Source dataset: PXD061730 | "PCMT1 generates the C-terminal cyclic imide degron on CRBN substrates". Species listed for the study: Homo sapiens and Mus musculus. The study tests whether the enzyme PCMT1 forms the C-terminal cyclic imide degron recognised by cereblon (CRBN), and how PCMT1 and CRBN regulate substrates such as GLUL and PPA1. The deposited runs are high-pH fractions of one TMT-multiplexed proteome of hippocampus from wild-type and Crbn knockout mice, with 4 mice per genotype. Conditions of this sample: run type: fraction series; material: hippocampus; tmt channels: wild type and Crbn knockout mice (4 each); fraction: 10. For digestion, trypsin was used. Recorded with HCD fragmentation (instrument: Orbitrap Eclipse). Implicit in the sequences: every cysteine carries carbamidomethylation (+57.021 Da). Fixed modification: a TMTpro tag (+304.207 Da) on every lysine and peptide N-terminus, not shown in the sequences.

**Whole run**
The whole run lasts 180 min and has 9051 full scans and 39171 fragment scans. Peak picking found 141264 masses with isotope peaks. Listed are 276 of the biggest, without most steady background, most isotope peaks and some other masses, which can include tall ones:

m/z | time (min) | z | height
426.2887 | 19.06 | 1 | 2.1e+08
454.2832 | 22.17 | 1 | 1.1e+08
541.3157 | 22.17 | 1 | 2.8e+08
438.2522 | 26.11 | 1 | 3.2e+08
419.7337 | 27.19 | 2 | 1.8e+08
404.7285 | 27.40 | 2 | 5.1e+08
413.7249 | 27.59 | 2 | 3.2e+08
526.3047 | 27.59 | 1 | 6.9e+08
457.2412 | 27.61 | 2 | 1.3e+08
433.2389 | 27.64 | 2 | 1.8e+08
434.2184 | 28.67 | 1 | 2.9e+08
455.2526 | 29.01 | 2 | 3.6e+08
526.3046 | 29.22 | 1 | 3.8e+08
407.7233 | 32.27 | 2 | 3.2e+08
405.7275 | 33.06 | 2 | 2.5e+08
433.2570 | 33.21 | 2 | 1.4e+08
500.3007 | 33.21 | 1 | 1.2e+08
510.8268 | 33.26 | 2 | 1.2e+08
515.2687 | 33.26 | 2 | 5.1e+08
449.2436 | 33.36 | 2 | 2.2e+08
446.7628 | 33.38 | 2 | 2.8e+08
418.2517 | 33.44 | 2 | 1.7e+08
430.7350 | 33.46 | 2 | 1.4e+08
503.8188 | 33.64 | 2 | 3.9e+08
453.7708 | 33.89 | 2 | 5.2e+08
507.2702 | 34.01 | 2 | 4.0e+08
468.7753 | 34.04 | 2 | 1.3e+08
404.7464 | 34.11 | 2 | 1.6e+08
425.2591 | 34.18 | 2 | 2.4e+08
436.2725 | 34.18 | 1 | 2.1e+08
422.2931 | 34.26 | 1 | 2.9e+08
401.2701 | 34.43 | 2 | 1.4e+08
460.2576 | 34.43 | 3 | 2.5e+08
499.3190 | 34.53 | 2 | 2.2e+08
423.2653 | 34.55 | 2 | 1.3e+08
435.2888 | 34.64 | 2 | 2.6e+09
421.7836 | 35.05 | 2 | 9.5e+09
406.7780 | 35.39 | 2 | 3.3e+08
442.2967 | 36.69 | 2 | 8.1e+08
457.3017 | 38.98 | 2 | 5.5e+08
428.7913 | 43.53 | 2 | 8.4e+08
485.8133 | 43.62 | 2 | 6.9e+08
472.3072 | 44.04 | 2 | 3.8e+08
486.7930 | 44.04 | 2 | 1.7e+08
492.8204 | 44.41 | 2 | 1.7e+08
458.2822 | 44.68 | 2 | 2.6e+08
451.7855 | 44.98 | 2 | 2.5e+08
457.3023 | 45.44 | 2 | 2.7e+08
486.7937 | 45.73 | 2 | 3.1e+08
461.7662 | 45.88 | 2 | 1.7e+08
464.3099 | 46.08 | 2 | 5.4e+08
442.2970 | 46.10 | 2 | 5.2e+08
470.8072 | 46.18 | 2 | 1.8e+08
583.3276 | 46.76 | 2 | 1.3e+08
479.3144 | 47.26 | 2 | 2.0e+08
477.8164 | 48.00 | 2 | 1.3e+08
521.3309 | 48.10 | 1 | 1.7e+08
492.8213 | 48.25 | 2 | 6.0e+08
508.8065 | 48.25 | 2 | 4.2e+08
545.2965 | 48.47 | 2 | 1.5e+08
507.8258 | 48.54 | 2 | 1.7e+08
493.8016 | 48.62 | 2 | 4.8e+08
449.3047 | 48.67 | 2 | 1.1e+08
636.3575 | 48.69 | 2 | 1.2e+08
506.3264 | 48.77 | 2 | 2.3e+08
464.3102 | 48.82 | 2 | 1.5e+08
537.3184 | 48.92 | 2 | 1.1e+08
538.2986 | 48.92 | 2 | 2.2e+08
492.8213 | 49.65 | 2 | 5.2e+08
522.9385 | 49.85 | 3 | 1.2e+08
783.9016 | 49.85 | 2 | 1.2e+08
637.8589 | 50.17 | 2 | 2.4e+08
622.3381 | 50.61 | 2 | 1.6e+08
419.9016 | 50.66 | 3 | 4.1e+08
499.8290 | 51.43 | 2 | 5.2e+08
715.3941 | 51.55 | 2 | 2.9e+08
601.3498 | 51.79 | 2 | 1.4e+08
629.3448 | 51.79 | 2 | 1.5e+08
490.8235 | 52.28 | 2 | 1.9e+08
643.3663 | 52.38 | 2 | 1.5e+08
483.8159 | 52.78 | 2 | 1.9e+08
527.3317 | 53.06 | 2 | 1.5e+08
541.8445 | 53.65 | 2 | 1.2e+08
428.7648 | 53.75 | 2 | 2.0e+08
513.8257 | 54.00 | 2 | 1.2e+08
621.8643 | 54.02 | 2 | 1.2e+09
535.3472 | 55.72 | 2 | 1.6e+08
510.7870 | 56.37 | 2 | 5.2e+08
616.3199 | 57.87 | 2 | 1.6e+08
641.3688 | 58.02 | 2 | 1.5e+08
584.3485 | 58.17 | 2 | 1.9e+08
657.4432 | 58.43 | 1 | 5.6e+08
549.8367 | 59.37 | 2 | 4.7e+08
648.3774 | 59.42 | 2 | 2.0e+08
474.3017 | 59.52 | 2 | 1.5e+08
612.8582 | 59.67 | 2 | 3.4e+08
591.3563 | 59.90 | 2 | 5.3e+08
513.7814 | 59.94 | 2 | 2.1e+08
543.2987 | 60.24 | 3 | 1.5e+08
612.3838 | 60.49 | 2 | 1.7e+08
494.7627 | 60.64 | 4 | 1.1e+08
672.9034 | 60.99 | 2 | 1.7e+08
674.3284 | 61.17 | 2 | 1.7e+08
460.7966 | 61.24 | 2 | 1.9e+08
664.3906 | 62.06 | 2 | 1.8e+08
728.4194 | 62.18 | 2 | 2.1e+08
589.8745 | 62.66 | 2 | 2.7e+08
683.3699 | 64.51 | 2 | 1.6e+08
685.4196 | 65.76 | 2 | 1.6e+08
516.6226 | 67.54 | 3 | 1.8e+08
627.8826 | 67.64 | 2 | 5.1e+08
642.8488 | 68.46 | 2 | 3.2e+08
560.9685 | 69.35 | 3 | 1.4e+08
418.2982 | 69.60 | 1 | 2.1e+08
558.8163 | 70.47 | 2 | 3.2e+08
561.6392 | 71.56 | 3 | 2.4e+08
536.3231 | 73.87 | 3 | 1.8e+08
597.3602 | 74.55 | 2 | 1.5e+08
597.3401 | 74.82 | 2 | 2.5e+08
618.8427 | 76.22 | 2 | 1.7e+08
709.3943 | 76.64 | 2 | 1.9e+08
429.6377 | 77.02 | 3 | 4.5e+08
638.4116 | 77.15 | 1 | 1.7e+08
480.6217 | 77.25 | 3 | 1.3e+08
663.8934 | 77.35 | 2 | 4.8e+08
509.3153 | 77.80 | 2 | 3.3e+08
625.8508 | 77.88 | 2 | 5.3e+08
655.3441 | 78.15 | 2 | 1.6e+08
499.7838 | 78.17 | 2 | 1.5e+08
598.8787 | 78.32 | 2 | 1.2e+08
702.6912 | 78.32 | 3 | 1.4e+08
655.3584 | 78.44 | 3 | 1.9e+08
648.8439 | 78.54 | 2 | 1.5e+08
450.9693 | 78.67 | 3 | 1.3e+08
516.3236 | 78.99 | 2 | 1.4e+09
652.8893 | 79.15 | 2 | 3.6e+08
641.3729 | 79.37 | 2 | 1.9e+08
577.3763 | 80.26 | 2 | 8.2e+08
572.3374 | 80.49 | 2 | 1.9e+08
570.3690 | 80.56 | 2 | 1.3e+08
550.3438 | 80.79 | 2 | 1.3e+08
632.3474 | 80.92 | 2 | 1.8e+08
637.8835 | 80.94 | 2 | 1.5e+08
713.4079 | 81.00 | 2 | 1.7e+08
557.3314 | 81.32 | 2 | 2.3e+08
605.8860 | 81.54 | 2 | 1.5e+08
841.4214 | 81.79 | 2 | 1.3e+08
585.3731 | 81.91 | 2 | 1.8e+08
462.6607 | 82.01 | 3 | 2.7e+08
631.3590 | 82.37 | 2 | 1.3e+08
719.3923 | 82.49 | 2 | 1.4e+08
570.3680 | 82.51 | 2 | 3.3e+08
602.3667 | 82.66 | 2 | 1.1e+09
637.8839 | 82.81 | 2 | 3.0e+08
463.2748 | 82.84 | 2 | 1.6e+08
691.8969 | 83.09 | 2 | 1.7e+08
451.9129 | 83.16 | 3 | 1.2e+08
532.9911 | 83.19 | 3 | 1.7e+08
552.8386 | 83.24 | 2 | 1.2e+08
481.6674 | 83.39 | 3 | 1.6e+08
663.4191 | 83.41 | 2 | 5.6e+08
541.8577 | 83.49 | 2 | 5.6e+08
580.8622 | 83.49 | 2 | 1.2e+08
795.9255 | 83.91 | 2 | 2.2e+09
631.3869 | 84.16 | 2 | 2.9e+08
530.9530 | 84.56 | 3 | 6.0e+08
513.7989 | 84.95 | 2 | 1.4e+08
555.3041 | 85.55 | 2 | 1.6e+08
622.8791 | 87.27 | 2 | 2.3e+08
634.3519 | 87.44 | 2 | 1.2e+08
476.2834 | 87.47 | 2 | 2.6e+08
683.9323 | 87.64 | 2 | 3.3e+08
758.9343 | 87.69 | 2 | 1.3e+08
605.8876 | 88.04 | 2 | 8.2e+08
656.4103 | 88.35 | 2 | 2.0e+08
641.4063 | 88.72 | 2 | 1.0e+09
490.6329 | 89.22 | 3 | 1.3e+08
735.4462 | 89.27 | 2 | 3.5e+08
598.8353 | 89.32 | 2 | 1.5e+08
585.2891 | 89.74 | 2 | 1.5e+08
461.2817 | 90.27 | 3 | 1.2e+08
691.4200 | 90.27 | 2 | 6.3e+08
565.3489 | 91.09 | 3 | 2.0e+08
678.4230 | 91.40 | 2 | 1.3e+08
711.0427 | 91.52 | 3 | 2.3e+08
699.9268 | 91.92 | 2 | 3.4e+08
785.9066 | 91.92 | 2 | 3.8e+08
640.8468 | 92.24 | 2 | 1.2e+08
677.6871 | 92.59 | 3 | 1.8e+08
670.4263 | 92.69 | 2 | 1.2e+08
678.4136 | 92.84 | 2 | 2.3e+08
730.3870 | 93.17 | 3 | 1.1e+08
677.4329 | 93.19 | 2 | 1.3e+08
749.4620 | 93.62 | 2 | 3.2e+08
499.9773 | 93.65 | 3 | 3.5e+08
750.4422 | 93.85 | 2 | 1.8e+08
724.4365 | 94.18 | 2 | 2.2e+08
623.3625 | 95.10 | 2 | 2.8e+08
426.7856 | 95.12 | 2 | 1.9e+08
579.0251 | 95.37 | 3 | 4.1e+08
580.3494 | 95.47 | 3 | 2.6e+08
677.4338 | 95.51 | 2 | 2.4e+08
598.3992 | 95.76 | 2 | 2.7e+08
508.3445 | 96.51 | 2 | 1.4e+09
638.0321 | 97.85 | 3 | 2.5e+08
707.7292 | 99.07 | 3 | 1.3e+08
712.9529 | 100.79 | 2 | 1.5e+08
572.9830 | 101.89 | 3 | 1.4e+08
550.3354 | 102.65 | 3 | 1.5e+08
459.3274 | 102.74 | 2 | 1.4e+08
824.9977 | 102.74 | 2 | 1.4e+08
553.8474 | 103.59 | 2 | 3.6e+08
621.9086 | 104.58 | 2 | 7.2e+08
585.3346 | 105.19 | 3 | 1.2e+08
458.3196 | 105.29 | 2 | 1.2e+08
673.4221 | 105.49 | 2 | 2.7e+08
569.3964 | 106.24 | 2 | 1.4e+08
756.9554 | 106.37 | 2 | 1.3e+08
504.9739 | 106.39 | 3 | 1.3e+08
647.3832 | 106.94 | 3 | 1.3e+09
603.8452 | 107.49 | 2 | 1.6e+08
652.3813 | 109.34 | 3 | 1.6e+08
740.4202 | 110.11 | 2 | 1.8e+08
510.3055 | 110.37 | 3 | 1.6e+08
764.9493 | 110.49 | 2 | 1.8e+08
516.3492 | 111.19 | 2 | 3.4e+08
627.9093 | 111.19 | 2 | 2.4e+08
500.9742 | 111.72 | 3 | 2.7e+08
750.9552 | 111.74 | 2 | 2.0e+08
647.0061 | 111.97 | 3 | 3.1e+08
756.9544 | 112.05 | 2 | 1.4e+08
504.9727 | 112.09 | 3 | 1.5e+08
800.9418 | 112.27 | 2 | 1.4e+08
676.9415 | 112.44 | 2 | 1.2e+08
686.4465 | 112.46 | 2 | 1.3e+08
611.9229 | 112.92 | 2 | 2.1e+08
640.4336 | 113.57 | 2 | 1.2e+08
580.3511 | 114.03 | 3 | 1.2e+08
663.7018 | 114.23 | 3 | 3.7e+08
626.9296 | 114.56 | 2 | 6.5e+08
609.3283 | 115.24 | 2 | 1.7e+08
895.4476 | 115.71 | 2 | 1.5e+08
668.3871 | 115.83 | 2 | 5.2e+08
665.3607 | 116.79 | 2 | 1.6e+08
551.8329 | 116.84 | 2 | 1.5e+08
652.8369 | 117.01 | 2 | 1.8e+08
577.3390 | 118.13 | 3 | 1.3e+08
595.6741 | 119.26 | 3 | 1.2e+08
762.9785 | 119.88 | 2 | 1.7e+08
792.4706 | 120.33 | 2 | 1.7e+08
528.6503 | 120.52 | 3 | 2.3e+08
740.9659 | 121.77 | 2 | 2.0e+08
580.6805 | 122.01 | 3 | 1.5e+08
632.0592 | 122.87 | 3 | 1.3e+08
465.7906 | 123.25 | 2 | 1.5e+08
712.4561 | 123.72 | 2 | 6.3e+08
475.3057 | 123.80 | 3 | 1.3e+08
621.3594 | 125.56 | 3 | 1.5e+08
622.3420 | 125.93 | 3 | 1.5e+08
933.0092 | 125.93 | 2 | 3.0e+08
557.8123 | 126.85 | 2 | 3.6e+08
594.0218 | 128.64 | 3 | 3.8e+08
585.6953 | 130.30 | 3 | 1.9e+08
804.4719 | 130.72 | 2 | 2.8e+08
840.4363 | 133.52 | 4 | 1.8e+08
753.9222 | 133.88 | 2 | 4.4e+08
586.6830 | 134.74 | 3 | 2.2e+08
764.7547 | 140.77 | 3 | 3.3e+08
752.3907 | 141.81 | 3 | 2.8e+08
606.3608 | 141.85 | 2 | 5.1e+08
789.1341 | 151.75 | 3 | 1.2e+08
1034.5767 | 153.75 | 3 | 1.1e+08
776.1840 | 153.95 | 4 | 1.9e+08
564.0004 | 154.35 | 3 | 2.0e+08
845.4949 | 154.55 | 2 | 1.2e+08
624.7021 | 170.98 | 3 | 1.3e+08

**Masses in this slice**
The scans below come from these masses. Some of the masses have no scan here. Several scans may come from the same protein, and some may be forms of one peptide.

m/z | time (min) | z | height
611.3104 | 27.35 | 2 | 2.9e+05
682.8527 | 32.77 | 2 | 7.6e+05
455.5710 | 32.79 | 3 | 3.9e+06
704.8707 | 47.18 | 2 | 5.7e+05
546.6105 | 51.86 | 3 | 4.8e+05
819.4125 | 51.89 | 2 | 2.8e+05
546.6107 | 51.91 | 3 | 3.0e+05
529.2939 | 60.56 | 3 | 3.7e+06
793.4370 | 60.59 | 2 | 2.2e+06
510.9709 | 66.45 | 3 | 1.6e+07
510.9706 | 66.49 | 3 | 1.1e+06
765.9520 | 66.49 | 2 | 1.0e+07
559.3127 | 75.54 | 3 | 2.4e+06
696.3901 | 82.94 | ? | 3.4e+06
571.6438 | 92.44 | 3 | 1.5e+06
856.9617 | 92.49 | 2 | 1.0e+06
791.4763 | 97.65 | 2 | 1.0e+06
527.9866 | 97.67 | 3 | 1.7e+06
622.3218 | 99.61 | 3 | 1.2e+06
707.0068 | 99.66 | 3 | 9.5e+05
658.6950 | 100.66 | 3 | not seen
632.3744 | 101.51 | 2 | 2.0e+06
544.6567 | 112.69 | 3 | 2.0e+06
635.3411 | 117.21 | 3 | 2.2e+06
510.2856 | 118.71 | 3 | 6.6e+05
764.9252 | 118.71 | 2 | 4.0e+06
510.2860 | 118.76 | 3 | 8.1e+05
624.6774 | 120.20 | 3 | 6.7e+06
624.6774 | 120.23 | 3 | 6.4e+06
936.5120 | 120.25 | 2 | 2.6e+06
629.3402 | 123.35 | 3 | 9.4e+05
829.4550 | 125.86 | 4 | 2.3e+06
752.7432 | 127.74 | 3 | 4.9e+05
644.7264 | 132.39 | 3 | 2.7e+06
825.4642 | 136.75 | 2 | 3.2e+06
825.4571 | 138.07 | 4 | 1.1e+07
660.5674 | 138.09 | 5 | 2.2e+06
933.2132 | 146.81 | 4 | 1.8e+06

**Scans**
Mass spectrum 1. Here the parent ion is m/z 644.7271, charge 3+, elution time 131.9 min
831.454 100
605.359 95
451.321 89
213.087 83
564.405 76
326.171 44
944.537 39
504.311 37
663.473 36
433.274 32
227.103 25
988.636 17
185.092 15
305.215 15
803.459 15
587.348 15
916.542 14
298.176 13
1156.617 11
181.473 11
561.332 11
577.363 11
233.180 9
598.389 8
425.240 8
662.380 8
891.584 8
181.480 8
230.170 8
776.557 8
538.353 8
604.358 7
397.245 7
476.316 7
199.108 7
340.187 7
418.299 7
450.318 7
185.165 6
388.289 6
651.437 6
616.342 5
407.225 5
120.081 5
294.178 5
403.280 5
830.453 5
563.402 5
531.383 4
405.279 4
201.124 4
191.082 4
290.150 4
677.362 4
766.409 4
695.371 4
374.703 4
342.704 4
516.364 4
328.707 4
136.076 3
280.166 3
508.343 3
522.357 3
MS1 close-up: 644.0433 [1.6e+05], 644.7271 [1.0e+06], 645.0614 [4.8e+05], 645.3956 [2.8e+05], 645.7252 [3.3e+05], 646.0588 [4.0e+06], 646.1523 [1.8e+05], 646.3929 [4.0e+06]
Proposed peptide: QATPEIPDIVLK
How sure: 99%
Explained peaks:
mz,ion
451.32,y1
564.41,y2
663.47,y3
776.56,y4
891.58,y5
988.64,y6
433.27,b1
504.31,b2
605.36,b3
831.45,b5
944.54,b6
1156.62,b8
587.35,b3-H2O
405.28,a1
476.32,a2
577.36,a3
803.46,a5
916.54,a6
185.09,internal PD-CO
199.11,internal TP
213.09,internal PD
227.10,internal PE
326.17,internal IPD
340.19,internal PEI
425.24,internal PDIV
305.22,whole tag

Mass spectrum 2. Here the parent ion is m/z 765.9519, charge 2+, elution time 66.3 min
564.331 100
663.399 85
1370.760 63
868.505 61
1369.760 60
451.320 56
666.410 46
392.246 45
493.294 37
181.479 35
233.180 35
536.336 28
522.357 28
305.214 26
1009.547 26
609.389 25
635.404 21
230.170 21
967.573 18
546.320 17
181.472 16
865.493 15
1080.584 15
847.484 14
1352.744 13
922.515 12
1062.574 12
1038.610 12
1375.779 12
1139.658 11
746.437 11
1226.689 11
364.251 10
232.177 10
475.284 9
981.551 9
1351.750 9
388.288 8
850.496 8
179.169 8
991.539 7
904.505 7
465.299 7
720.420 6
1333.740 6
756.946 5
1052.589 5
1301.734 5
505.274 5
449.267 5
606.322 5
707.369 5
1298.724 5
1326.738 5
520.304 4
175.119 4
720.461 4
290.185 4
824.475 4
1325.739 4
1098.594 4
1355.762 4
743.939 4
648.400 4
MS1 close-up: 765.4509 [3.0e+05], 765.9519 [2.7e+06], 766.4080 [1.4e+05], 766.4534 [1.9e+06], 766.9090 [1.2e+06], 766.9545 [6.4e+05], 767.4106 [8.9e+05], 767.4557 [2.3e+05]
Proposed peptide: STAVTTGSAK
How sure: 99%
Explained peaks:
mz,ion
451.32,y1
522.36,y2
609.39,y3
666.41,y4
868.51,y6
967.57,y7
1038.61,y8
1139.66,y9
392.25,b1
493.29,b2
564.33,b3
663.40,b4
865.49,b6
922.52,b7
1009.55,b8
1080.58,b9
648.40,y4-H2O
850.50,y6-H2O
475.28,b2-H2O
546.32,b3-H2O
746.44,b5-H2O
847.48,b6-H2O
904.51,b7-H2O
991.54,b8-H2O
1062.57,b9-H2O
364.25,a1
465.30,a2
536.34,a3
635.40,a4
981.55,a8
1052.59,a9
756.95,precursor-H2O++
305.21,whole tag

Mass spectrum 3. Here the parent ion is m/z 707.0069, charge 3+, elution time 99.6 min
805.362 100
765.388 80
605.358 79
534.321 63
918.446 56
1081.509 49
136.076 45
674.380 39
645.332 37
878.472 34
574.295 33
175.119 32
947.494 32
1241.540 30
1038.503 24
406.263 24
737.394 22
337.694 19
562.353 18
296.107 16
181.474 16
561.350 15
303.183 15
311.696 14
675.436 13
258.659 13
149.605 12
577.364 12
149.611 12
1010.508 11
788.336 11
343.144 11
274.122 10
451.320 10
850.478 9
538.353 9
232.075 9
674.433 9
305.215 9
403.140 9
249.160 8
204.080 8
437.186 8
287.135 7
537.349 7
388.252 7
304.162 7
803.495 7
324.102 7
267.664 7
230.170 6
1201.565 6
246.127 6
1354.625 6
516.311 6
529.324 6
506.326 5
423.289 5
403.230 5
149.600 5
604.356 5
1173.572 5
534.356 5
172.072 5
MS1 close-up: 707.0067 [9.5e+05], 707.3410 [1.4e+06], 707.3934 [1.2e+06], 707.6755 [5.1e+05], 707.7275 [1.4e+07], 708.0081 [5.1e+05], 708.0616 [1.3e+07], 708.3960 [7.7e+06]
Proposed peptide: TQACLCYICAGNVER
How sure: 99%
Explained peaks:
mz,ion
175.12,y1
304.16,y2
403.23,y3
574.30,y5
645.33,y6
805.36,y7
918.45,y8
1081.51,y9
1241.54,y10
1354.63,y11
406.26,b1
534.32,b2
605.36,b3
765.39,b4
878.47,b5
1038.50,b6
1201.57,b7
287.14,y2-NH3
788.34,y7-NH3
516.31,b2-H2O
506.33,a2
577.36,a3
737.39,a4
850.48,a5
1010.51,a6
1173.57,a7
172.07,internal GN
204.08,internal AC-CO
232.08,internal AC
246.13,internal CL-CO
274.12,internal CL
296.11,internal CY-CO
324.10,internal CY
403.14,internal CAGN
437.19,internal LCY
136.08,immonium Y
305.22,whole tag

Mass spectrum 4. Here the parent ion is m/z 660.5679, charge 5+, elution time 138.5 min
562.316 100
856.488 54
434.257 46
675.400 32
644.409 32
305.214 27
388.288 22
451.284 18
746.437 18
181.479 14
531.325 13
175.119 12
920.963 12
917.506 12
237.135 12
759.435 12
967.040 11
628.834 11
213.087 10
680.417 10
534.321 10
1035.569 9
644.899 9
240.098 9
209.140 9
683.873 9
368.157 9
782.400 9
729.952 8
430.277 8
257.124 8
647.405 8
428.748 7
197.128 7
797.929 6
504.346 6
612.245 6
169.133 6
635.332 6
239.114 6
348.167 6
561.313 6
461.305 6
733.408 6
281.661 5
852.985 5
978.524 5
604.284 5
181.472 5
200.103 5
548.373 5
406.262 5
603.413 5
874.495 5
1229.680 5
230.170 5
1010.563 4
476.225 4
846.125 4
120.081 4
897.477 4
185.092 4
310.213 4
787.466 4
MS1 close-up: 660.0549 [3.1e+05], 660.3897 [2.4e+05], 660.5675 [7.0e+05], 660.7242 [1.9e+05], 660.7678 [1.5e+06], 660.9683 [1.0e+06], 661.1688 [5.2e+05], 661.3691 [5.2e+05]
Proposed peptide: EQLAQQQVHVEMDVAKPDLTAALR
How sure: 99%
Explained peaks:
mz,ion
175.12,y1
430.28,y4
531.33,y5
644.41,y6
759.44,y7
856.49,y8
428.75,y8++
644.90,y9++
680.42,y10++
729.95,y11++
787.47,y12++
852.99,y13++
917.51,y14++
967.04,y15++
1035.57,y16++
434.26,b1
562.32,b2
675.40,b3
746.44,b4
874.50,b5
1229.68,b8
683.87,b9++
733.41,b10++
797.93,b11++
920.96,b13++
406.26,a1
534.32,a2
647.41,a3
185.09,internal PD-CO
200.10,internal AQ
209.14,internal VH-CO
213.09,internal PD
237.14,internal VH
257.12,internal QQ
504.35,internal AK
603.41,internal VAK
305.21,whole tag

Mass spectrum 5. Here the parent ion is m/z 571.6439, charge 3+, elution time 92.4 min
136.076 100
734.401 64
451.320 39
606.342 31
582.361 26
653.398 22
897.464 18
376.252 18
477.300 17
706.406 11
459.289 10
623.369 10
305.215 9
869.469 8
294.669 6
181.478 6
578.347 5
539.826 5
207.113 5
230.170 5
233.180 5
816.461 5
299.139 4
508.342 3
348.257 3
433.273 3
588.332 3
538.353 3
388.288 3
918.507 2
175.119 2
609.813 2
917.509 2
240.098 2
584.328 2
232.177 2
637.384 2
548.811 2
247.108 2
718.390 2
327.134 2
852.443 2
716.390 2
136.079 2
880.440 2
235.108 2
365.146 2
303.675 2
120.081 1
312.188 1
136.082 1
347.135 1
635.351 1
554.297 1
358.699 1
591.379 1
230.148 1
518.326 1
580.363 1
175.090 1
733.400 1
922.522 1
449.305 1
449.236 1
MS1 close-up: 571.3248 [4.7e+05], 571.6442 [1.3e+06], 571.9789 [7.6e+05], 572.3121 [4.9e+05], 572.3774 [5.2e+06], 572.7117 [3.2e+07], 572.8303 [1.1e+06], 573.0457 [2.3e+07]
Proposed peptide: ATEQYYAMK
How sure: 99%
Explained peaks:
mz,ion
451.32,y1
582.36,y2
653.40,y3
816.46,y4
554.30,y6++
376.25,b1
477.30,b2
606.34,b3
734.40,b4
897.46,b5
609.81,y7-H2O++
459.29,b2-H2O
588.33,b3-H2O
716.39,b4-H2O
880.44,b5-NH3
348.26,a1
449.31,a2
578.35,a3
706.41,a4
869.47,a5
207.11,internal YA-CO
235.11,internal YA
299.14,internal YY-CO
327.13,internal YY
136.08,immonium Y
305.22,whole tag

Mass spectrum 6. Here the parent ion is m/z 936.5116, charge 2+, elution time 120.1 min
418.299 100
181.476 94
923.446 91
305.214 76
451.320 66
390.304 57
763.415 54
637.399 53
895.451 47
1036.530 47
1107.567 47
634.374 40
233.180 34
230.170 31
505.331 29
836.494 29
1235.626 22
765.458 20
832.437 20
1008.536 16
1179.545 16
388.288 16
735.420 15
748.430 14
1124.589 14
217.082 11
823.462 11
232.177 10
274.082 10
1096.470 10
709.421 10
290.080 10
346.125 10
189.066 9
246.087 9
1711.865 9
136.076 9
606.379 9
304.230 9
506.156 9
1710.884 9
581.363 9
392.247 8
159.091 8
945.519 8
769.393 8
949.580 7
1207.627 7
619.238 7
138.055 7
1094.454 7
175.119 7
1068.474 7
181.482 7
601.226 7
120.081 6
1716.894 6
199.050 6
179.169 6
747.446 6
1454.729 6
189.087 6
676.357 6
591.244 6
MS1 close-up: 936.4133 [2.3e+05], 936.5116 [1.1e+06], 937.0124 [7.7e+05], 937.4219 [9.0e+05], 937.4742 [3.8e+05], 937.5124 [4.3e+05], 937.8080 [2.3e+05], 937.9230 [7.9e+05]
Proposed peptide: ISEECIAQWK
How sure: 99%
Explained peaks:
mz,ion
451.32,y1
637.40,y2
765.46,y3
836.49,y4
949.58,y5
1454.73,y9
418.30,b1
505.33,b2
634.37,b3
763.42,b4
923.45,b5
1036.53,b6
1107.57,b7
1235.63,b8
747.45,y3-H2O
748.43,y3-NH3
390.30,a1
606.38,a3
735.42,a4
895.45,a5
1008.54,a6
1207.63,a8
189.09,internal SE-CO
217.08,internal SE
290.08,internal EC
346.13,internal SEE
506.16,internal SEEC
159.09,immonium W
305.21,whole tag

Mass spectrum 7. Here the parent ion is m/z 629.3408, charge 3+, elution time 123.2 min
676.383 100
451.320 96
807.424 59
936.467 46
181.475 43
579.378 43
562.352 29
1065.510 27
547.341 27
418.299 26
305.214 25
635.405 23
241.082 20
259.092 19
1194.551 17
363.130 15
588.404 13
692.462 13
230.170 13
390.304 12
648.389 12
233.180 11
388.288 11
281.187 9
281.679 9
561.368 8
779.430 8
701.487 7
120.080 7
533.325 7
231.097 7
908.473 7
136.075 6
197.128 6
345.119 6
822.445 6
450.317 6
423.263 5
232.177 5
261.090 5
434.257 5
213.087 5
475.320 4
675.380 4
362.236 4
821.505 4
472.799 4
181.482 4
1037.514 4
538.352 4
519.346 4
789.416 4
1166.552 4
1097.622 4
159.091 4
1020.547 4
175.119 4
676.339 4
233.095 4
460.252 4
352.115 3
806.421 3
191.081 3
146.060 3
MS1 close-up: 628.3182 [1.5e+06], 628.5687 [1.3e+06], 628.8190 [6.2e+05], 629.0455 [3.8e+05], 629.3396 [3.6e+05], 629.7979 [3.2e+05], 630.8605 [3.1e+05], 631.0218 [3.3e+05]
Proposed peptide: IEEMEEELQK
How sure: 99%
Explained peaks:
mz,ion
451.32,y1
579.38,y2
692.46,y3
821.51,y4
418.30,b1
547.34,b2
676.38,b3
807.42,b4
936.47,b5
1065.51,b6
1194.55,b7
561.37,y2-H2O
562.35,y2-NH3
281.68,y2-NH3++
789.42,b4-H2O
390.30,a1
519.35,a2
648.39,a3
779.43,a4
908.47,a5
1037.51,a6
1166.55,a7
231.10,internal EE-CO
233.10,internal EM-CO
241.08,internal EE-H2O
259.09,internal EE
261.09,internal EM
305.21,whole tag

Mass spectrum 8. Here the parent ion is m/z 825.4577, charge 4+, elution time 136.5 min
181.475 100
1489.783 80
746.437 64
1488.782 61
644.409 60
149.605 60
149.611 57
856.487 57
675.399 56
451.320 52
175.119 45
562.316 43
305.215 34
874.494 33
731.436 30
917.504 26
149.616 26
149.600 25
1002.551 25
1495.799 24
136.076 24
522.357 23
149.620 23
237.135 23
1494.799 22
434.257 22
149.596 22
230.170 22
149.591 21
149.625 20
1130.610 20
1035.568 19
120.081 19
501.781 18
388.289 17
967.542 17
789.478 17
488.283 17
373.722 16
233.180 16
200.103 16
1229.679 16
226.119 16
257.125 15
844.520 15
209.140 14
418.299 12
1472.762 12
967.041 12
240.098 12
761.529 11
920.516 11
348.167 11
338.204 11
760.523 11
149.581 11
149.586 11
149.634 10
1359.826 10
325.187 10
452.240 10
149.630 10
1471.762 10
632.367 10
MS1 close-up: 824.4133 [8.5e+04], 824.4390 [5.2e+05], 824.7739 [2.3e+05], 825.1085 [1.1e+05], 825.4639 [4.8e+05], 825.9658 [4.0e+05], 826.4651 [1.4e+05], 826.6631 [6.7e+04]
Same neutral mass as scan 4, in a different charge state, but 2 min earlier. Recurring here: that scan's b5, b8, y1, y6, y8, y14++, y15++ and y16++.
Proposed peptide: EQLAQQQVHVEMDVAKPDLTAALR
How sure: 99%
Explained peaks:
mz,ion
175.12,y1
644.41,y6
856.49,y8
1359.83,y10
917.50,y14++
967.04,y15++
1035.57,y16++
434.26,b1
562.32,b2
675.40,b3
746.44,b4
874.49,b5
1002.55,b6
1130.61,b7
1229.68,b8
305.22,whole tag
967.54,y15++ isotope

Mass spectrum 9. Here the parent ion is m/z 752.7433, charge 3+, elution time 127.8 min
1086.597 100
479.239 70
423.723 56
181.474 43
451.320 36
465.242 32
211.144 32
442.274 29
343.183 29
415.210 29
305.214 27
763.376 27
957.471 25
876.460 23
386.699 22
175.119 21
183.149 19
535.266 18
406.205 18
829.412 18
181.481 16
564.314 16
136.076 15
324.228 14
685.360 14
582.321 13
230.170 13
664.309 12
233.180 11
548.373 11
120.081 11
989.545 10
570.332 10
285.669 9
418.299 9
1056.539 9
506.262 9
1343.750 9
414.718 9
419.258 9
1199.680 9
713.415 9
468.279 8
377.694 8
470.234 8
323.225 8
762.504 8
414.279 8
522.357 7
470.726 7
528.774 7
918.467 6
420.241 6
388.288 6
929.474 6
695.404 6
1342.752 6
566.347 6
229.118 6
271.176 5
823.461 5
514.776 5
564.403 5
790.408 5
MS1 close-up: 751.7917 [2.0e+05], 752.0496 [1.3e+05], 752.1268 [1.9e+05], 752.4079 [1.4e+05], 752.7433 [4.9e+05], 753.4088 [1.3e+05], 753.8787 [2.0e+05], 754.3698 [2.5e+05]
Proposed peptide: HQDSGQVIPLIVESCIR with an M+1 precursor
How sure: 99%
Explained peaks:
mz,ion
175.12,y1
535.27,y4
664.31,y5
763.38,y6
876.46,y7
989.55,y8
1086.60,y9
1199.68,y10
442.27,b1
570.33,b2
285.67,b2++
685.36,b3
343.18,b3++
386.70,b4++
829.41,b5
415.21,b5++
957.47,b6
479.24,b6++
1056.54,b7
528.77,b7++
271.18,y2-NH3
377.69,b4-H2O++
406.21,b5-H2O++
470.23,b6-H2O++
470.73,b6-NH3++
414.28,a1
929.47,a6
183.15,internal IP-CO
211.14,internal IP
229.12,internal VE
324.23,internal IPL
305.21,whole tag

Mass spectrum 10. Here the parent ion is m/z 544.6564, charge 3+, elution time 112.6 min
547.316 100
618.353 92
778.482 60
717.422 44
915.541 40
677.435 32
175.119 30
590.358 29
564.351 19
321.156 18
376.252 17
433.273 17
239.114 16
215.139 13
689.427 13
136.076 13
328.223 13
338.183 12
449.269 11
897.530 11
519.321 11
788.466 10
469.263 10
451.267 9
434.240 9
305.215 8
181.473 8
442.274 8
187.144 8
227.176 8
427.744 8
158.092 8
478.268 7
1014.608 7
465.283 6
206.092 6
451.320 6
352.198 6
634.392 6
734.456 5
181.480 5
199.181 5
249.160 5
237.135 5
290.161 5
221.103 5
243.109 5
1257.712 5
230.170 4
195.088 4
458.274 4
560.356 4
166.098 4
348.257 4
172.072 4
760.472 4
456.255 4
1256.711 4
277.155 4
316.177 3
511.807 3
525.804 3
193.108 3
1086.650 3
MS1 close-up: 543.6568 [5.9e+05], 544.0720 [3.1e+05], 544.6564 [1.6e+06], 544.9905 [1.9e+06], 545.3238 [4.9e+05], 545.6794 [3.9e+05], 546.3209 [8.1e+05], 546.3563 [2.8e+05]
Proposed peptide: AGNAVHTLLLYR
How sure: 99%
Explained peaks:
mz,ion
175.12,y1
338.18,y2
451.27,y3
564.35,y4
677.44,y5
778.48,y6
915.54,y7
458.27,y7++
1014.61,y8
1256.71,y11
376.25,b1
433.27,b2
547.32,b3
618.35,b4
717.42,b5
427.74,b6++
478.27,b7++
158.09,y1-NH3
321.16,y2-NH3
434.24,y3-NH3
760.47,y6-H2O
897.53,y7-H2O
449.27,y7-H2O++
469.26,b7-H2O++
525.80,b8-H2O++
348.26,a1
519.32,a3
590.36,a4
689.43,a5
172.07,internal GN
187.14,internal TL-CO
199.18,internal LL-CO
215.14,internal TL
221.10,internal HT-H2O
227.18,internal LL
237.14,internal VH
239.11,internal HT
243.11,internal GNA
249.16,internal LY-CO
277.16,internal LY
328.22,internal TLL
352.20,internal HTL
465.28,internal HTLL
136.08,immonium Y
305.22,whole tag
1257.71,y11 isotope

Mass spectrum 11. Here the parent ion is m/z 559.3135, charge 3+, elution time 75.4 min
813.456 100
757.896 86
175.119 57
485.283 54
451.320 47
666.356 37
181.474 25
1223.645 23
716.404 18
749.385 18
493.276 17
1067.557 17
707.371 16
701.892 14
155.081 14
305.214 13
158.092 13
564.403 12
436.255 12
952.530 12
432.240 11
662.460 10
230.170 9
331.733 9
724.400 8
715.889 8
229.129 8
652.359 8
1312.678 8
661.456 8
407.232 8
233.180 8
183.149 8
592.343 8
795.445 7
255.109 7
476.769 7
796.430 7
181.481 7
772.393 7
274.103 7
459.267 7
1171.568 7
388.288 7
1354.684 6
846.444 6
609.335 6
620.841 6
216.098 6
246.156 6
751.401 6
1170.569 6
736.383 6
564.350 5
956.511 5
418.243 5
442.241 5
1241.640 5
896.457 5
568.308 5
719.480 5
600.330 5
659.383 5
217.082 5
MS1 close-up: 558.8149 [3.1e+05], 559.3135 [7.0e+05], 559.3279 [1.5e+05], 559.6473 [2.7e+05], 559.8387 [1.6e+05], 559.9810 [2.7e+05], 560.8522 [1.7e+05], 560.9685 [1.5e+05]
Proposed peptide: MGVDRPGVTNVAR
How sure: 99%
Explained peaks:
mz,ion
175.12,y1
246.16,y2
459.27,y4
659.38,y6
716.40,y7
813.46,y8
407.23,y8++
485.28,y9++
620.84,y12++
436.26,b1
493.28,b2
592.34,b3
707.37,b4
432.24,b5++
609.34,b9++
666.36,b10++
715.89,b11++
158.09,y1-NH3
229.13,y2-NH3
442.24,y4-NH3
795.45,y8-H2O
796.43,y8-NH3
952.53,y9-NH3
476.77,y9-NH3++
1067.56,y10-NH3
1223.65,y12-NH3
846.44,b5-NH3
600.33,b9-H2O++
564.35,a3
155.08,internal PG
216.10,internal TN
568.31,internal PGVTNV
305.21,whole tag

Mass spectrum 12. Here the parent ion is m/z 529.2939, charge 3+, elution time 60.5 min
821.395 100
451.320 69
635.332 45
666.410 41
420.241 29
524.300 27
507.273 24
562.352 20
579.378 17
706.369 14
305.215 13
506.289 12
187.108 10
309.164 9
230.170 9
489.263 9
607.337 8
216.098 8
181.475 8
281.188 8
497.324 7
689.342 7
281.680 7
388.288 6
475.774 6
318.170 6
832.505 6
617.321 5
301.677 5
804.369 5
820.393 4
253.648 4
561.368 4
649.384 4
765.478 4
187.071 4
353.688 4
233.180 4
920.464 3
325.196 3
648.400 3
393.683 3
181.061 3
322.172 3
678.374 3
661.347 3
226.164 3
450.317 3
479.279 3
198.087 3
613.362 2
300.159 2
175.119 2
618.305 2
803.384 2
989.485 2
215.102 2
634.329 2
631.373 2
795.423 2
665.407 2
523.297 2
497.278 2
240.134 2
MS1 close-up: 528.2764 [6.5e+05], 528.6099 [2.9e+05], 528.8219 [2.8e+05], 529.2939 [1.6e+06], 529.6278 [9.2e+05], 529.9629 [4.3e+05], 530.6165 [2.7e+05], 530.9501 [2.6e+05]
Proposed peptide: DSQADVSQK
How sure: 99%
Explained peaks:
mz,ion
451.32,y1
226.16,y1++
579.38,y2
666.41,y3
765.48,y4
420.24,b1
507.27,b2
635.33,b3
706.37,b4
821.40,b5
920.46,b6
561.37,y2-H2O
562.35,y2-NH3
281.68,y2-NH3++
648.40,y3-H2O
649.38,y3-NH3
325.20,y3-NH3++
489.26,b2-H2O
617.32,b3-H2O
618.31,b3-NH3
689.34,b4-NH3
803.38,b5-H2O
804.37,b5-NH3
989.49,b7-H2O
479.28,a2
607.34,a3
678.37,a4
187.07,internal AD
187.11,internal VS
198.09,internal SQ-H2O
215.10,internal DV
216.10,internal SQ
305.22,whole tag

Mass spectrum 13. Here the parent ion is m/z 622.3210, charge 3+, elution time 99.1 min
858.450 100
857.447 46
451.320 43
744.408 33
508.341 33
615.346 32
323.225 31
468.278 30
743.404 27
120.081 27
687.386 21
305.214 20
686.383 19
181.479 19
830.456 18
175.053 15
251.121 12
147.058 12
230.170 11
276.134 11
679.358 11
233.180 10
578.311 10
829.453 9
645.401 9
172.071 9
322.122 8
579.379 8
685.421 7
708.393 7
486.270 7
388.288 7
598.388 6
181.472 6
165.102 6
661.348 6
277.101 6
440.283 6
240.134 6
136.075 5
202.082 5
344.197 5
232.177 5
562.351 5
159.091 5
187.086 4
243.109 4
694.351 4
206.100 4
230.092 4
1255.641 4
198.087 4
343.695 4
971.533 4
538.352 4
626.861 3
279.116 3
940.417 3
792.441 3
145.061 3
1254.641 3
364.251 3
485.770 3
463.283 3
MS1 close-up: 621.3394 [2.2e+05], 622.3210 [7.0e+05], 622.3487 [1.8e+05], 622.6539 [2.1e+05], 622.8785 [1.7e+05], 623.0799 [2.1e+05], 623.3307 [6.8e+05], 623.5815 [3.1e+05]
Proposed peptide: unassigned

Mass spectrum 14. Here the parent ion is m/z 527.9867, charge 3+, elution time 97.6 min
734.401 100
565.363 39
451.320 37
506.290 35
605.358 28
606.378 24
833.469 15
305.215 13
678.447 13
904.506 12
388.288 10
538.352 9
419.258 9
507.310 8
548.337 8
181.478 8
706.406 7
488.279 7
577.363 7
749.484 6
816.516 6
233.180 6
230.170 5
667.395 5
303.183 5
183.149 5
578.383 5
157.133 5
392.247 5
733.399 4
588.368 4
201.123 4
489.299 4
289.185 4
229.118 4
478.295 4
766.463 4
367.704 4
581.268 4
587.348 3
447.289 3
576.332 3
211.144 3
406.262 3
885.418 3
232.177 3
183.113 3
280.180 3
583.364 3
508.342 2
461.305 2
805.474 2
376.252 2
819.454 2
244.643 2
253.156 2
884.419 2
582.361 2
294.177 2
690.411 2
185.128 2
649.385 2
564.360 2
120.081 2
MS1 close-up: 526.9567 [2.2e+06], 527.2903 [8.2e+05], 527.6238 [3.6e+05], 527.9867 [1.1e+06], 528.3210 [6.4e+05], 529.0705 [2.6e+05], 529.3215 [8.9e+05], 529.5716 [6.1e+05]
Proposed peptide: NSVEVALNK
How sure: 99%
Explained peaks:
mz,ion
451.32,y1
565.36,y2
678.45,y3
749.48,y4
489.30,y6++
419.26,b1
506.29,b2
605.36,b3
734.40,b4
833.47,b5
904.51,b6
548.34,y2-NH3
488.28,b2-H2O
587.35,b3-H2O
478.30,a2
577.36,a3
706.41,a4
805.47,a5
157.13,internal AL-CO
185.13,internal AL
201.12,internal VE-CO
229.12,internal VE
305.22,whole tag
Probable co-eluting peptide: TTVPIVESK (3+), giving b2 507.31, y2 538.35, b3 606.38, y3 667.40, y4 766.46, b5 816.52

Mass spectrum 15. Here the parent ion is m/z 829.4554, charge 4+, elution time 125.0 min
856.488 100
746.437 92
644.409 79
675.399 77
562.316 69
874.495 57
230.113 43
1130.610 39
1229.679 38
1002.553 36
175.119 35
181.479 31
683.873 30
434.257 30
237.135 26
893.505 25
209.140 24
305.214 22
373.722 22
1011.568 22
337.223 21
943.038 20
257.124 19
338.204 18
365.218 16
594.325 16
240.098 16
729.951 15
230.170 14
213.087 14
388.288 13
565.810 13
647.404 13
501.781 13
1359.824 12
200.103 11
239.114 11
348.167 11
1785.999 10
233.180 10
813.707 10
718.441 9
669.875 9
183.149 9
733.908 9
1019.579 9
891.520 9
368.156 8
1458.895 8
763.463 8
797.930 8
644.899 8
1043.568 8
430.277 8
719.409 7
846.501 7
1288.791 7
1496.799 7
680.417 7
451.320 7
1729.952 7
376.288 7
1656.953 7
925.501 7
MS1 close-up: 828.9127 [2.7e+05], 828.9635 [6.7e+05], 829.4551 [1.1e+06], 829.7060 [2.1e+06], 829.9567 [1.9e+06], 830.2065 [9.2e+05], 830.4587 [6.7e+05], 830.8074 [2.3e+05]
Relative to scan 4, the neutral mass is about 15.99 Da heavier. Shared peaks include scan 4's b11++, y1, y4, y6, y8, y9++, y10++ and y11++. Moved by the same mass, divided by the ion's charge: scan 4's y14++ to 925.50, y16++ to 1043.57.
Proposed peptide: EQLAQQQVHVEM(+15.99)DVAKPDLTAALR
How sure: 99%
Explained peaks:
mz,ion
175.12,y1
430.28,y4
644.41,y6
856.49,y8
1288.79,y9
644.90,y9++
1359.82,y10
680.42,y10++
1458.90,y11
729.95,y11++
925.50,y14++
1043.57,y16++
434.26,b1
562.32,b2
675.40,b3
746.44,b4
874.50,b5
1002.55,b6
1130.61,b7
1229.68,b8
683.87,b9++
797.93,b11++
1656.95,y13-CH4SO
1786.00,y14-CH4SO
893.51,y14-CH4SO++
1011.57,y16-CH4SO++
647.40,a3
718.44,a4
846.50,a5
200.10,internal AQ
209.14,internal VH-CO
213.09,internal PD
237.14,internal VH
257.12,internal QQ
305.21,whole tag

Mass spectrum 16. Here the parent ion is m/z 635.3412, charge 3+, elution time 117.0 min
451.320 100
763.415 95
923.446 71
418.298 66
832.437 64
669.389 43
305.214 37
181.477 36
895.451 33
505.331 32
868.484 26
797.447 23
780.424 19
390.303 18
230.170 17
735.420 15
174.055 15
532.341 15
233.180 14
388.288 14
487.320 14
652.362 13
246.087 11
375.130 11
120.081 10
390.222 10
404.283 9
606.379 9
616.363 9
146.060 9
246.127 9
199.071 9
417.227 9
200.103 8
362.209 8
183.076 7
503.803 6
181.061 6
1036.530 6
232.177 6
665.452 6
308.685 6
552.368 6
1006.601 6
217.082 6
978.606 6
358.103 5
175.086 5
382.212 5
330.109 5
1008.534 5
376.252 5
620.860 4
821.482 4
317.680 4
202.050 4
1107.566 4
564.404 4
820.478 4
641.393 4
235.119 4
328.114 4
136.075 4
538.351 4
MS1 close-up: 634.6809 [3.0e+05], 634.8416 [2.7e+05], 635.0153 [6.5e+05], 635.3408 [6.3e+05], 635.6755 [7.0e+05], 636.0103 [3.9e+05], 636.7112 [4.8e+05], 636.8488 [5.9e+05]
Relative to scan 6, the neutral mass is about 31.99 Da heavier. The peaks in common include that scan's b1, b2, b4, b5, b6, b7 and y1. Shifted by that mass: scan 6's y2 to 669.39, y3 to 797.45, y4 to 868.48.
Proposed peptide: ISEECIAQW(+31.99)K
How sure: 90%
Explained peaks:
mz,ion
451.32,y1
669.39,y2
797.45,y3
868.48,y4
418.30,b1
505.33,b2
763.42,b4
923.45,b5
1036.53,b6
1107.57,b7
652.36,y2-NH3
780.42,y3-NH3
487.32,b2-H2O
616.36,b3-H2O
390.30,a1
606.38,a3
735.42,a4
895.45,a5
1008.53,a6
199.07,internal SE-H2O
200.10,internal AQ
217.08,internal SE
305.21,whole tag

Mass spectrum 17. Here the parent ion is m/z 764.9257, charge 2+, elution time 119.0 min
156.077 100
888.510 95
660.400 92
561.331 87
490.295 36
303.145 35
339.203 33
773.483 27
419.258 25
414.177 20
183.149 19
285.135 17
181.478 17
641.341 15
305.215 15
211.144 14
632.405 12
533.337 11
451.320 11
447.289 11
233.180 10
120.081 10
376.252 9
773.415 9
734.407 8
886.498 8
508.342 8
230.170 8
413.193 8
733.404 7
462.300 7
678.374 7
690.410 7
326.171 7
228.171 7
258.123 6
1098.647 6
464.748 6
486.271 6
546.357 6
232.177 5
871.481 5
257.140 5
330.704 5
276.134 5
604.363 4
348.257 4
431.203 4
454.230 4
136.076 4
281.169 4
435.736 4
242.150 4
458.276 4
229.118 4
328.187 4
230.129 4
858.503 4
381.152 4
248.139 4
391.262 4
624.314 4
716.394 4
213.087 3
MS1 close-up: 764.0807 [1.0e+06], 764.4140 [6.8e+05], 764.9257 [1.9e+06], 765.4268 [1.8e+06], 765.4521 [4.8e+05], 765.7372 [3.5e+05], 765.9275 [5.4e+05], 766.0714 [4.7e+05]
Proposed peptide: NAAVIDPLQFH
How sure: 99%
Explained peaks:
mz,ion
156.08,y1
303.15,y2
431.20,y3
641.34,y5
419.26,b1
490.30,b2
561.33,b3
660.40,b4
773.48,b5
888.51,b6
1098.65,b8
285.14,y2-H2O
413.19,y3-H2O
414.18,y3-NH3
624.31,y5-NH3
871.48,b6-NH3
391.26,a1
462.30,a2
533.34,a3
632.41,a4
183.15,internal PL-CO
211.14,internal PL
213.09,internal DP
229.12,internal ID
242.15,internal LQ
248.14,internal QF-CO
276.13,internal QF
326.17,internal IDP
328.19,internal VID
339.20,internal PLQ
454.23,internal DPLQ
486.27,internal PLQF
120.08,immonium F
305.22,whole tag

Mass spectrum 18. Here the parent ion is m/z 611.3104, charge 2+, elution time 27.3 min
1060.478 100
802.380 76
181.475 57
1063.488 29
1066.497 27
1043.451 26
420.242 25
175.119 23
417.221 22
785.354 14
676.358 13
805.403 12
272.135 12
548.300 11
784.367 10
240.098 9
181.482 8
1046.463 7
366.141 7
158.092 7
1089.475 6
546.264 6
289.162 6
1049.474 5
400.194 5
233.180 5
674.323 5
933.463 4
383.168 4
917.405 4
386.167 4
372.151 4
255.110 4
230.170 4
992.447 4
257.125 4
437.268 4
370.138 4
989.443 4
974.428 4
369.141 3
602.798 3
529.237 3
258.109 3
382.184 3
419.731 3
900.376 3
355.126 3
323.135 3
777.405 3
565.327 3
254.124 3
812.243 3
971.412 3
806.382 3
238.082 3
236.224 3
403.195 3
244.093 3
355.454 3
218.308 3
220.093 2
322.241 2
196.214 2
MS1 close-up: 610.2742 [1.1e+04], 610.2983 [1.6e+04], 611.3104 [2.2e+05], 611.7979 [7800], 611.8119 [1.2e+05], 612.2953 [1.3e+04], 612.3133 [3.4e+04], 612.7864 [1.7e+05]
Proposed peptide: DQQEQNR
How sure: 99%
Explained peaks:
mz,ion
175.12,y1
289.16,y2
417.22,y3
546.26,y4
674.32,y5
802.38,y6
420.24,b1
548.30,b2
676.36,b3
805.40,b4
933.46,b5
158.09,y1-NH3
272.14,y2-NH3
400.19,y3-NH3
529.24,y4-NH3
784.37,y6-H2O
785.35,y6-NH3
777.41,a4
602.80,precursor-NH3++
372.15,internal EQN
386.17,internal QQE

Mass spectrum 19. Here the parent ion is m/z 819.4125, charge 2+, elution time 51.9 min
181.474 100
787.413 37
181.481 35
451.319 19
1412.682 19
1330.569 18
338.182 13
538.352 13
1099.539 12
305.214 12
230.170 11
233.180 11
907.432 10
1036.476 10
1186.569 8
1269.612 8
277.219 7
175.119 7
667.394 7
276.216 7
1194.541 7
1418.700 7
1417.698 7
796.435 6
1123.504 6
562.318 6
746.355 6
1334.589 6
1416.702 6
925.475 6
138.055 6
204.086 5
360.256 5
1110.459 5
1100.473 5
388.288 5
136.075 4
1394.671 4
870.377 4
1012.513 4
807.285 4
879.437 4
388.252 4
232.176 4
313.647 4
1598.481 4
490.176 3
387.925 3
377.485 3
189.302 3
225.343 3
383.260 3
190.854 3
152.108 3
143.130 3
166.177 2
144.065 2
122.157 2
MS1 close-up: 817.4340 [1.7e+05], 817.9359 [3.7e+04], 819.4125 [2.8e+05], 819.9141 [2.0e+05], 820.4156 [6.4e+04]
Proposed peptide: M(+15.99)SSSEEESK
How sure: 90%
Explained peaks:
mz,ion
451.32,y1
538.35,y2
667.39,y3
796.44,y4
925.48,y5
1012.51,y6
1099.54,y7
1186.57,y8
1100.47,b7
562.32,b3-CH4SO
907.43,b6-CH4SO
1036.48,b7-CH4SO
1123.50,b8-CH4SO
787.41,precursor-CH4SO++
305.21,whole tag

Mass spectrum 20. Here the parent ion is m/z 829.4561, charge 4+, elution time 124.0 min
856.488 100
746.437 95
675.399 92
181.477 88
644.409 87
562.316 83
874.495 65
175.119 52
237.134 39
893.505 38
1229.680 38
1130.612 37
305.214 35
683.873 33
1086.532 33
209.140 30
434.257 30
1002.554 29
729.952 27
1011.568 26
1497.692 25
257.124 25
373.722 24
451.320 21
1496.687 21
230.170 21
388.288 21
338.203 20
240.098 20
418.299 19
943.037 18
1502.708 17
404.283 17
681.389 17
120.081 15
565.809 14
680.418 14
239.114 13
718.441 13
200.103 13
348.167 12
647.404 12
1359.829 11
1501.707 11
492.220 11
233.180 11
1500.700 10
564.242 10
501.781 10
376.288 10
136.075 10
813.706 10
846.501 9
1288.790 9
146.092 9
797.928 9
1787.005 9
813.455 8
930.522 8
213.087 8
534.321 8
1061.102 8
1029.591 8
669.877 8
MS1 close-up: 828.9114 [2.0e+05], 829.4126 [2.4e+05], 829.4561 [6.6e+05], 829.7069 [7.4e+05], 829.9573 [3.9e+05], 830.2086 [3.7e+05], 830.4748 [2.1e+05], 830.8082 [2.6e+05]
The same precursor as scan 15. Recurring here: that scan's b11++, y1, y6, y8, y9, y10, y10++ and y11++.
Proposed peptide: EQLAQQQVHVEM(+15.99)DVAKPDLTAALR
How sure: 99%
Explained peaks:
mz,ion
175.12,y1
644.41,y6
856.49,y8
1288.79,y9
1359.83,y10
680.42,y10++
729.95,y11++
434.26,b1
562.32,b2
675.40,b3
746.44,b4
874.50,b5
1002.55,b6
1130.61,b7
1229.68,b8
683.87,b9++
797.93,b11++
534.32,a2
647.40,a3
718.44,a4
846.50,a5
813.46,precursor-CH4SO++++
200.10,internal AQ
209.14,internal VH-CO
213.09,internal PD
237.13,internal VH
257.12,internal QQ
305.21,whole tag
813.71,precursor-CH4SO++++ isotope

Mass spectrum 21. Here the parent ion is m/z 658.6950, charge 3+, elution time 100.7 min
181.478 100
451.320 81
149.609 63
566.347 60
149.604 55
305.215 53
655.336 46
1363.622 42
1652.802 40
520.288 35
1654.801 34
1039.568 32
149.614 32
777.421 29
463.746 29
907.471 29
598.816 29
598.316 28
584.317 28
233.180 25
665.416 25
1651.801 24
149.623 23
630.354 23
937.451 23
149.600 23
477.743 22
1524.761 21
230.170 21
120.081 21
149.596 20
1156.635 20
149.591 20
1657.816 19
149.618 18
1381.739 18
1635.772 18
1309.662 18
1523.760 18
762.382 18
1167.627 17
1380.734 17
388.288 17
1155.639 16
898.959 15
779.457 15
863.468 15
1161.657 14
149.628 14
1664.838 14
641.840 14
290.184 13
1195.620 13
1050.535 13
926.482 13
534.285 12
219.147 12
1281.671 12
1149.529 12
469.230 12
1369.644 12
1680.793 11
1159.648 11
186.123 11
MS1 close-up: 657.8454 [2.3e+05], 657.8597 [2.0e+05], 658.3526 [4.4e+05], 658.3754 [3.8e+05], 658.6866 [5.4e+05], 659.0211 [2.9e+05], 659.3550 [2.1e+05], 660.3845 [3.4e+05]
Proposed peptide: REGFCLQNVDK
How sure: 99%
Explained peaks:
mz,ion
451.32,y1
566.35,y2
665.42,y3
779.46,y4
477.74,b5++
534.29,b6++
1195.62,b7
598.32,b7++
1309.66,b8
655.34,b8++
1523.76,b10
762.38,b10++
630.35,b3-NH3
777.42,b4-NH3
937.45,b5-NH3
469.23,b5-NH3++
1050.54,b6-NH3
1167.63,a7
1281.67,a8
120.08,immonium F
305.22,whole tag
598.82,b7++ isotope
1524.76,b10 isotope

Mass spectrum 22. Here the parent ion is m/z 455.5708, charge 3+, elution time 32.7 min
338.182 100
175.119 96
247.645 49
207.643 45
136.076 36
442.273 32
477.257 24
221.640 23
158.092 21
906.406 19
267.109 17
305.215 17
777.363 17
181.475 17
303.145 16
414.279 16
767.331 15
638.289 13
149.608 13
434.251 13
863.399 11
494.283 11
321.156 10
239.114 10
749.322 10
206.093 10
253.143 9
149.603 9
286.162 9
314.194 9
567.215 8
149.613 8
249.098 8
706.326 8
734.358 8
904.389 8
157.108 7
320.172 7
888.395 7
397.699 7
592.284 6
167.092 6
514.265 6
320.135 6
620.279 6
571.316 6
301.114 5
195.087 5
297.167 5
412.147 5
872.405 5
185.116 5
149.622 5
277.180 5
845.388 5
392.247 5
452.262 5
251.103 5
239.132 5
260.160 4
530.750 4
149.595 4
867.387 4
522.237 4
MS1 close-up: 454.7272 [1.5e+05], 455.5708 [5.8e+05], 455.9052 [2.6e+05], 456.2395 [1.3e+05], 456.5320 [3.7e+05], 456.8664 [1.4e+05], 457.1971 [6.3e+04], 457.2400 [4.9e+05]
Proposed peptide: HEANDYRR
How sure: 90%
Explained peaks:
mz,ion
175.12,y1
494.28,y3
247.65,y3++
397.70,y6++
442.27,b1
221.64,b1++
571.32,b2
286.16,b2++
157.11,y1-H2O
158.09,y1-NH3
314.19,y2-NH3
477.26,y3-NH3
239.13,y3-NH3++
592.28,y4-NH3
706.33,y5-NH3
777.36,y6-NH3
906.41,y7-NH3
414.28,a1
301.11,internal AND
320.17,internal YR
136.08,immonium Y
305.22,whole tag

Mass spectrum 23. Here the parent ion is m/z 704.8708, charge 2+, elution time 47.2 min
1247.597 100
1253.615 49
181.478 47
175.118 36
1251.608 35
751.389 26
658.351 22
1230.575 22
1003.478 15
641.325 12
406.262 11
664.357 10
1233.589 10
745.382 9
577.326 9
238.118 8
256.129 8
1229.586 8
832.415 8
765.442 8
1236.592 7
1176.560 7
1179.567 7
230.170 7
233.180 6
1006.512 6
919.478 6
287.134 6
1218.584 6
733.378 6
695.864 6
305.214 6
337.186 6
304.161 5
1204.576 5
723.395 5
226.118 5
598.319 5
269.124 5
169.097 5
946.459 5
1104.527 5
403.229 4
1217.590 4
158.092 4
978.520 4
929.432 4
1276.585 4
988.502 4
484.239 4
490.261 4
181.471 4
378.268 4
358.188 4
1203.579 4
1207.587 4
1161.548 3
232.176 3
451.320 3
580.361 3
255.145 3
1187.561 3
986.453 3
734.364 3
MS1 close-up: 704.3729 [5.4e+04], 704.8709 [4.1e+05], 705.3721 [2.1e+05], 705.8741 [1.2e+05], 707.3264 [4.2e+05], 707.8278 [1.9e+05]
Proposed peptide: TGNSSPASVER
How sure: 99%
Explained peaks:
mz,ion
175.12,y1
304.16,y2
403.23,y3
490.26,y4
658.35,y6
745.38,y7
832.42,y8
946.46,y9
1003.48,y10
406.26,b1
577.33,b3
664.36,b4
751.39,b5
919.48,b7
1006.51,b8
158.09,y1-NH3
287.13,y2-NH3
641.33,y6-NH3
929.43,y9-NH3
986.45,y10-NH3
733.38,b5-H2O
734.36,b5-NH3
988.50,b8-H2O
1217.59,b10-NH3
378.27,a1
723.40,a5
978.52,a8
695.86,precursor-H2O++
238.12,internal SPA-H2O
256.13,internal SPA
484.24,internal PASVE
305.21,whole tag
1218.58,b10-NH3 isotope

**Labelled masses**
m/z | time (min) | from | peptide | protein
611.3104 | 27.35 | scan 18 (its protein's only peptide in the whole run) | DQQEQNR | Helz (rests on one peptide)
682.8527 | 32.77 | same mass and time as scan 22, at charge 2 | HEANDYRR | Gfap
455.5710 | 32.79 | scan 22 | HEANDYRR | Gfap
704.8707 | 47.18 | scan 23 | TGNSSPASVER | Mia3
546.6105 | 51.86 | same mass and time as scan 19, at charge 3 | M(+15.99)SSSEEESK | Yars1
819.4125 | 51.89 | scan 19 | M(+15.99)SSSEEESK | Yars1
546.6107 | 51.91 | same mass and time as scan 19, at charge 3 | M(+15.99)SSSEEESK | Yars1
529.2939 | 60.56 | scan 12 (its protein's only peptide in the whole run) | DSQADVSQK | Lzts3 (rests on one peptide)
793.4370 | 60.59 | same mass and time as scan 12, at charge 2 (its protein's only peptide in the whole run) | DSQADVSQK | Lzts3 (rests on one peptide)
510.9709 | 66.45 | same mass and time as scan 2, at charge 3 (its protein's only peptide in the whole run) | STAVTTGSAK | Raly (rests on one peptide)
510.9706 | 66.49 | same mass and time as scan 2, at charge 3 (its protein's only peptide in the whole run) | STAVTTGSAK | Raly (rests on one peptide)
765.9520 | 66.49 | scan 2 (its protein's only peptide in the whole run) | STAVTTGSAK | Raly (rests on one peptide)
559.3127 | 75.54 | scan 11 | MGVDRPGVTNVAR | Rps6ka5
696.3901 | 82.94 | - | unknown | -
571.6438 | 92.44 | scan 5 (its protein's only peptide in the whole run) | ATEQYYAMK | Prkacb (rests on one peptide)
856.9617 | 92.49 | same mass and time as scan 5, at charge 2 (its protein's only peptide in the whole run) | ATEQYYAMK | Prkacb (rests on one peptide)
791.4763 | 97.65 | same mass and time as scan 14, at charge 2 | NSVEVALNK | Yars1
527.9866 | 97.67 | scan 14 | NSVEVALNK | Yars1
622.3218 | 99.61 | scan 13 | unknown | -
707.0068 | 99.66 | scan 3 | TQACLCYICAGNVER | Sec31a
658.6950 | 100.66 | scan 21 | REGFCLQNVDK | Rps6ka5
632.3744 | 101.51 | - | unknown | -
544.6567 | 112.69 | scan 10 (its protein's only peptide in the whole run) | AGNAVHTLLLYR | Cpt1c (rests on one peptide)
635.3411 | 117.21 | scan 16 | ISEECIAQW(+31.99)K | Yars1
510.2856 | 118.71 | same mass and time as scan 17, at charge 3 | NAAVIDPLQFH | Rps6ka5
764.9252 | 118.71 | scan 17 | NAAVIDPLQFH | Rps6ka5
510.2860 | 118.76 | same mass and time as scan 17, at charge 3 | NAAVIDPLQFH | Rps6ka5
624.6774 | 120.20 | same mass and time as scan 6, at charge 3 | ISEECIAQWK | Yars1
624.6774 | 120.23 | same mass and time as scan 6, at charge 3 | ISEECIAQWK | Yars1
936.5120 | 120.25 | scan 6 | ISEECIAQWK | Yars1
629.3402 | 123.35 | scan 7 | IEEMEEELQK | Mia3
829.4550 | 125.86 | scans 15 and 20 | EQLAQQQVHVEM(+15.99)DVAKPDLTAALR | Gfap
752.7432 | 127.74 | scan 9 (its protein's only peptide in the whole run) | HQDSGQVIPLIVESCIR with an M+1 precursor | Srgap1 (rests on one peptide)
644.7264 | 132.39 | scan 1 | QATPEIPDIVLK | Mia3
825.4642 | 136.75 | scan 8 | EQLAQQQVHVEMDVAKPDLTAALR | Gfap
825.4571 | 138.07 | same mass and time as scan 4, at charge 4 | EQLAQQQVHVEMDVAKPDLTAALR | Gfap
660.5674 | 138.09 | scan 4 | EQLAQQQVHVEMDVAKPDLTAALR | Gfap
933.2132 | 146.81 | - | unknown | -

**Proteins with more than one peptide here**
- Scans 1, 7 and 23: 3 peptides of Transport and Golgi organization protein 1 homolog (Mia3, Q8BI84). These scans cover residues 250-260, 886-897 and 1600-1609 of its 1930 residues.
- Scans 4, 8, 15, 20 and 22: 2 peptides of Glial fibrillary acidic protein (Gfap, P03995). These scans cover residues 210-233 and 277-284 of its 430 residues.
- Scans 6, 14, 16 and 19: 3 peptides of Tyrosine--tRNA ligase, cytoplasmic (Yars1, Q91WQ3). These scans cover residues 223-231, 311-319 and 497-506 of its 528 residues.
- Scans 11, 17 and 21: 3 peptides of Ribosomal protein S6 kinase alpha-5 (Rps6ka5, Q8C050). These scans cover residues 386-409 and 791-801 of its 863 residues.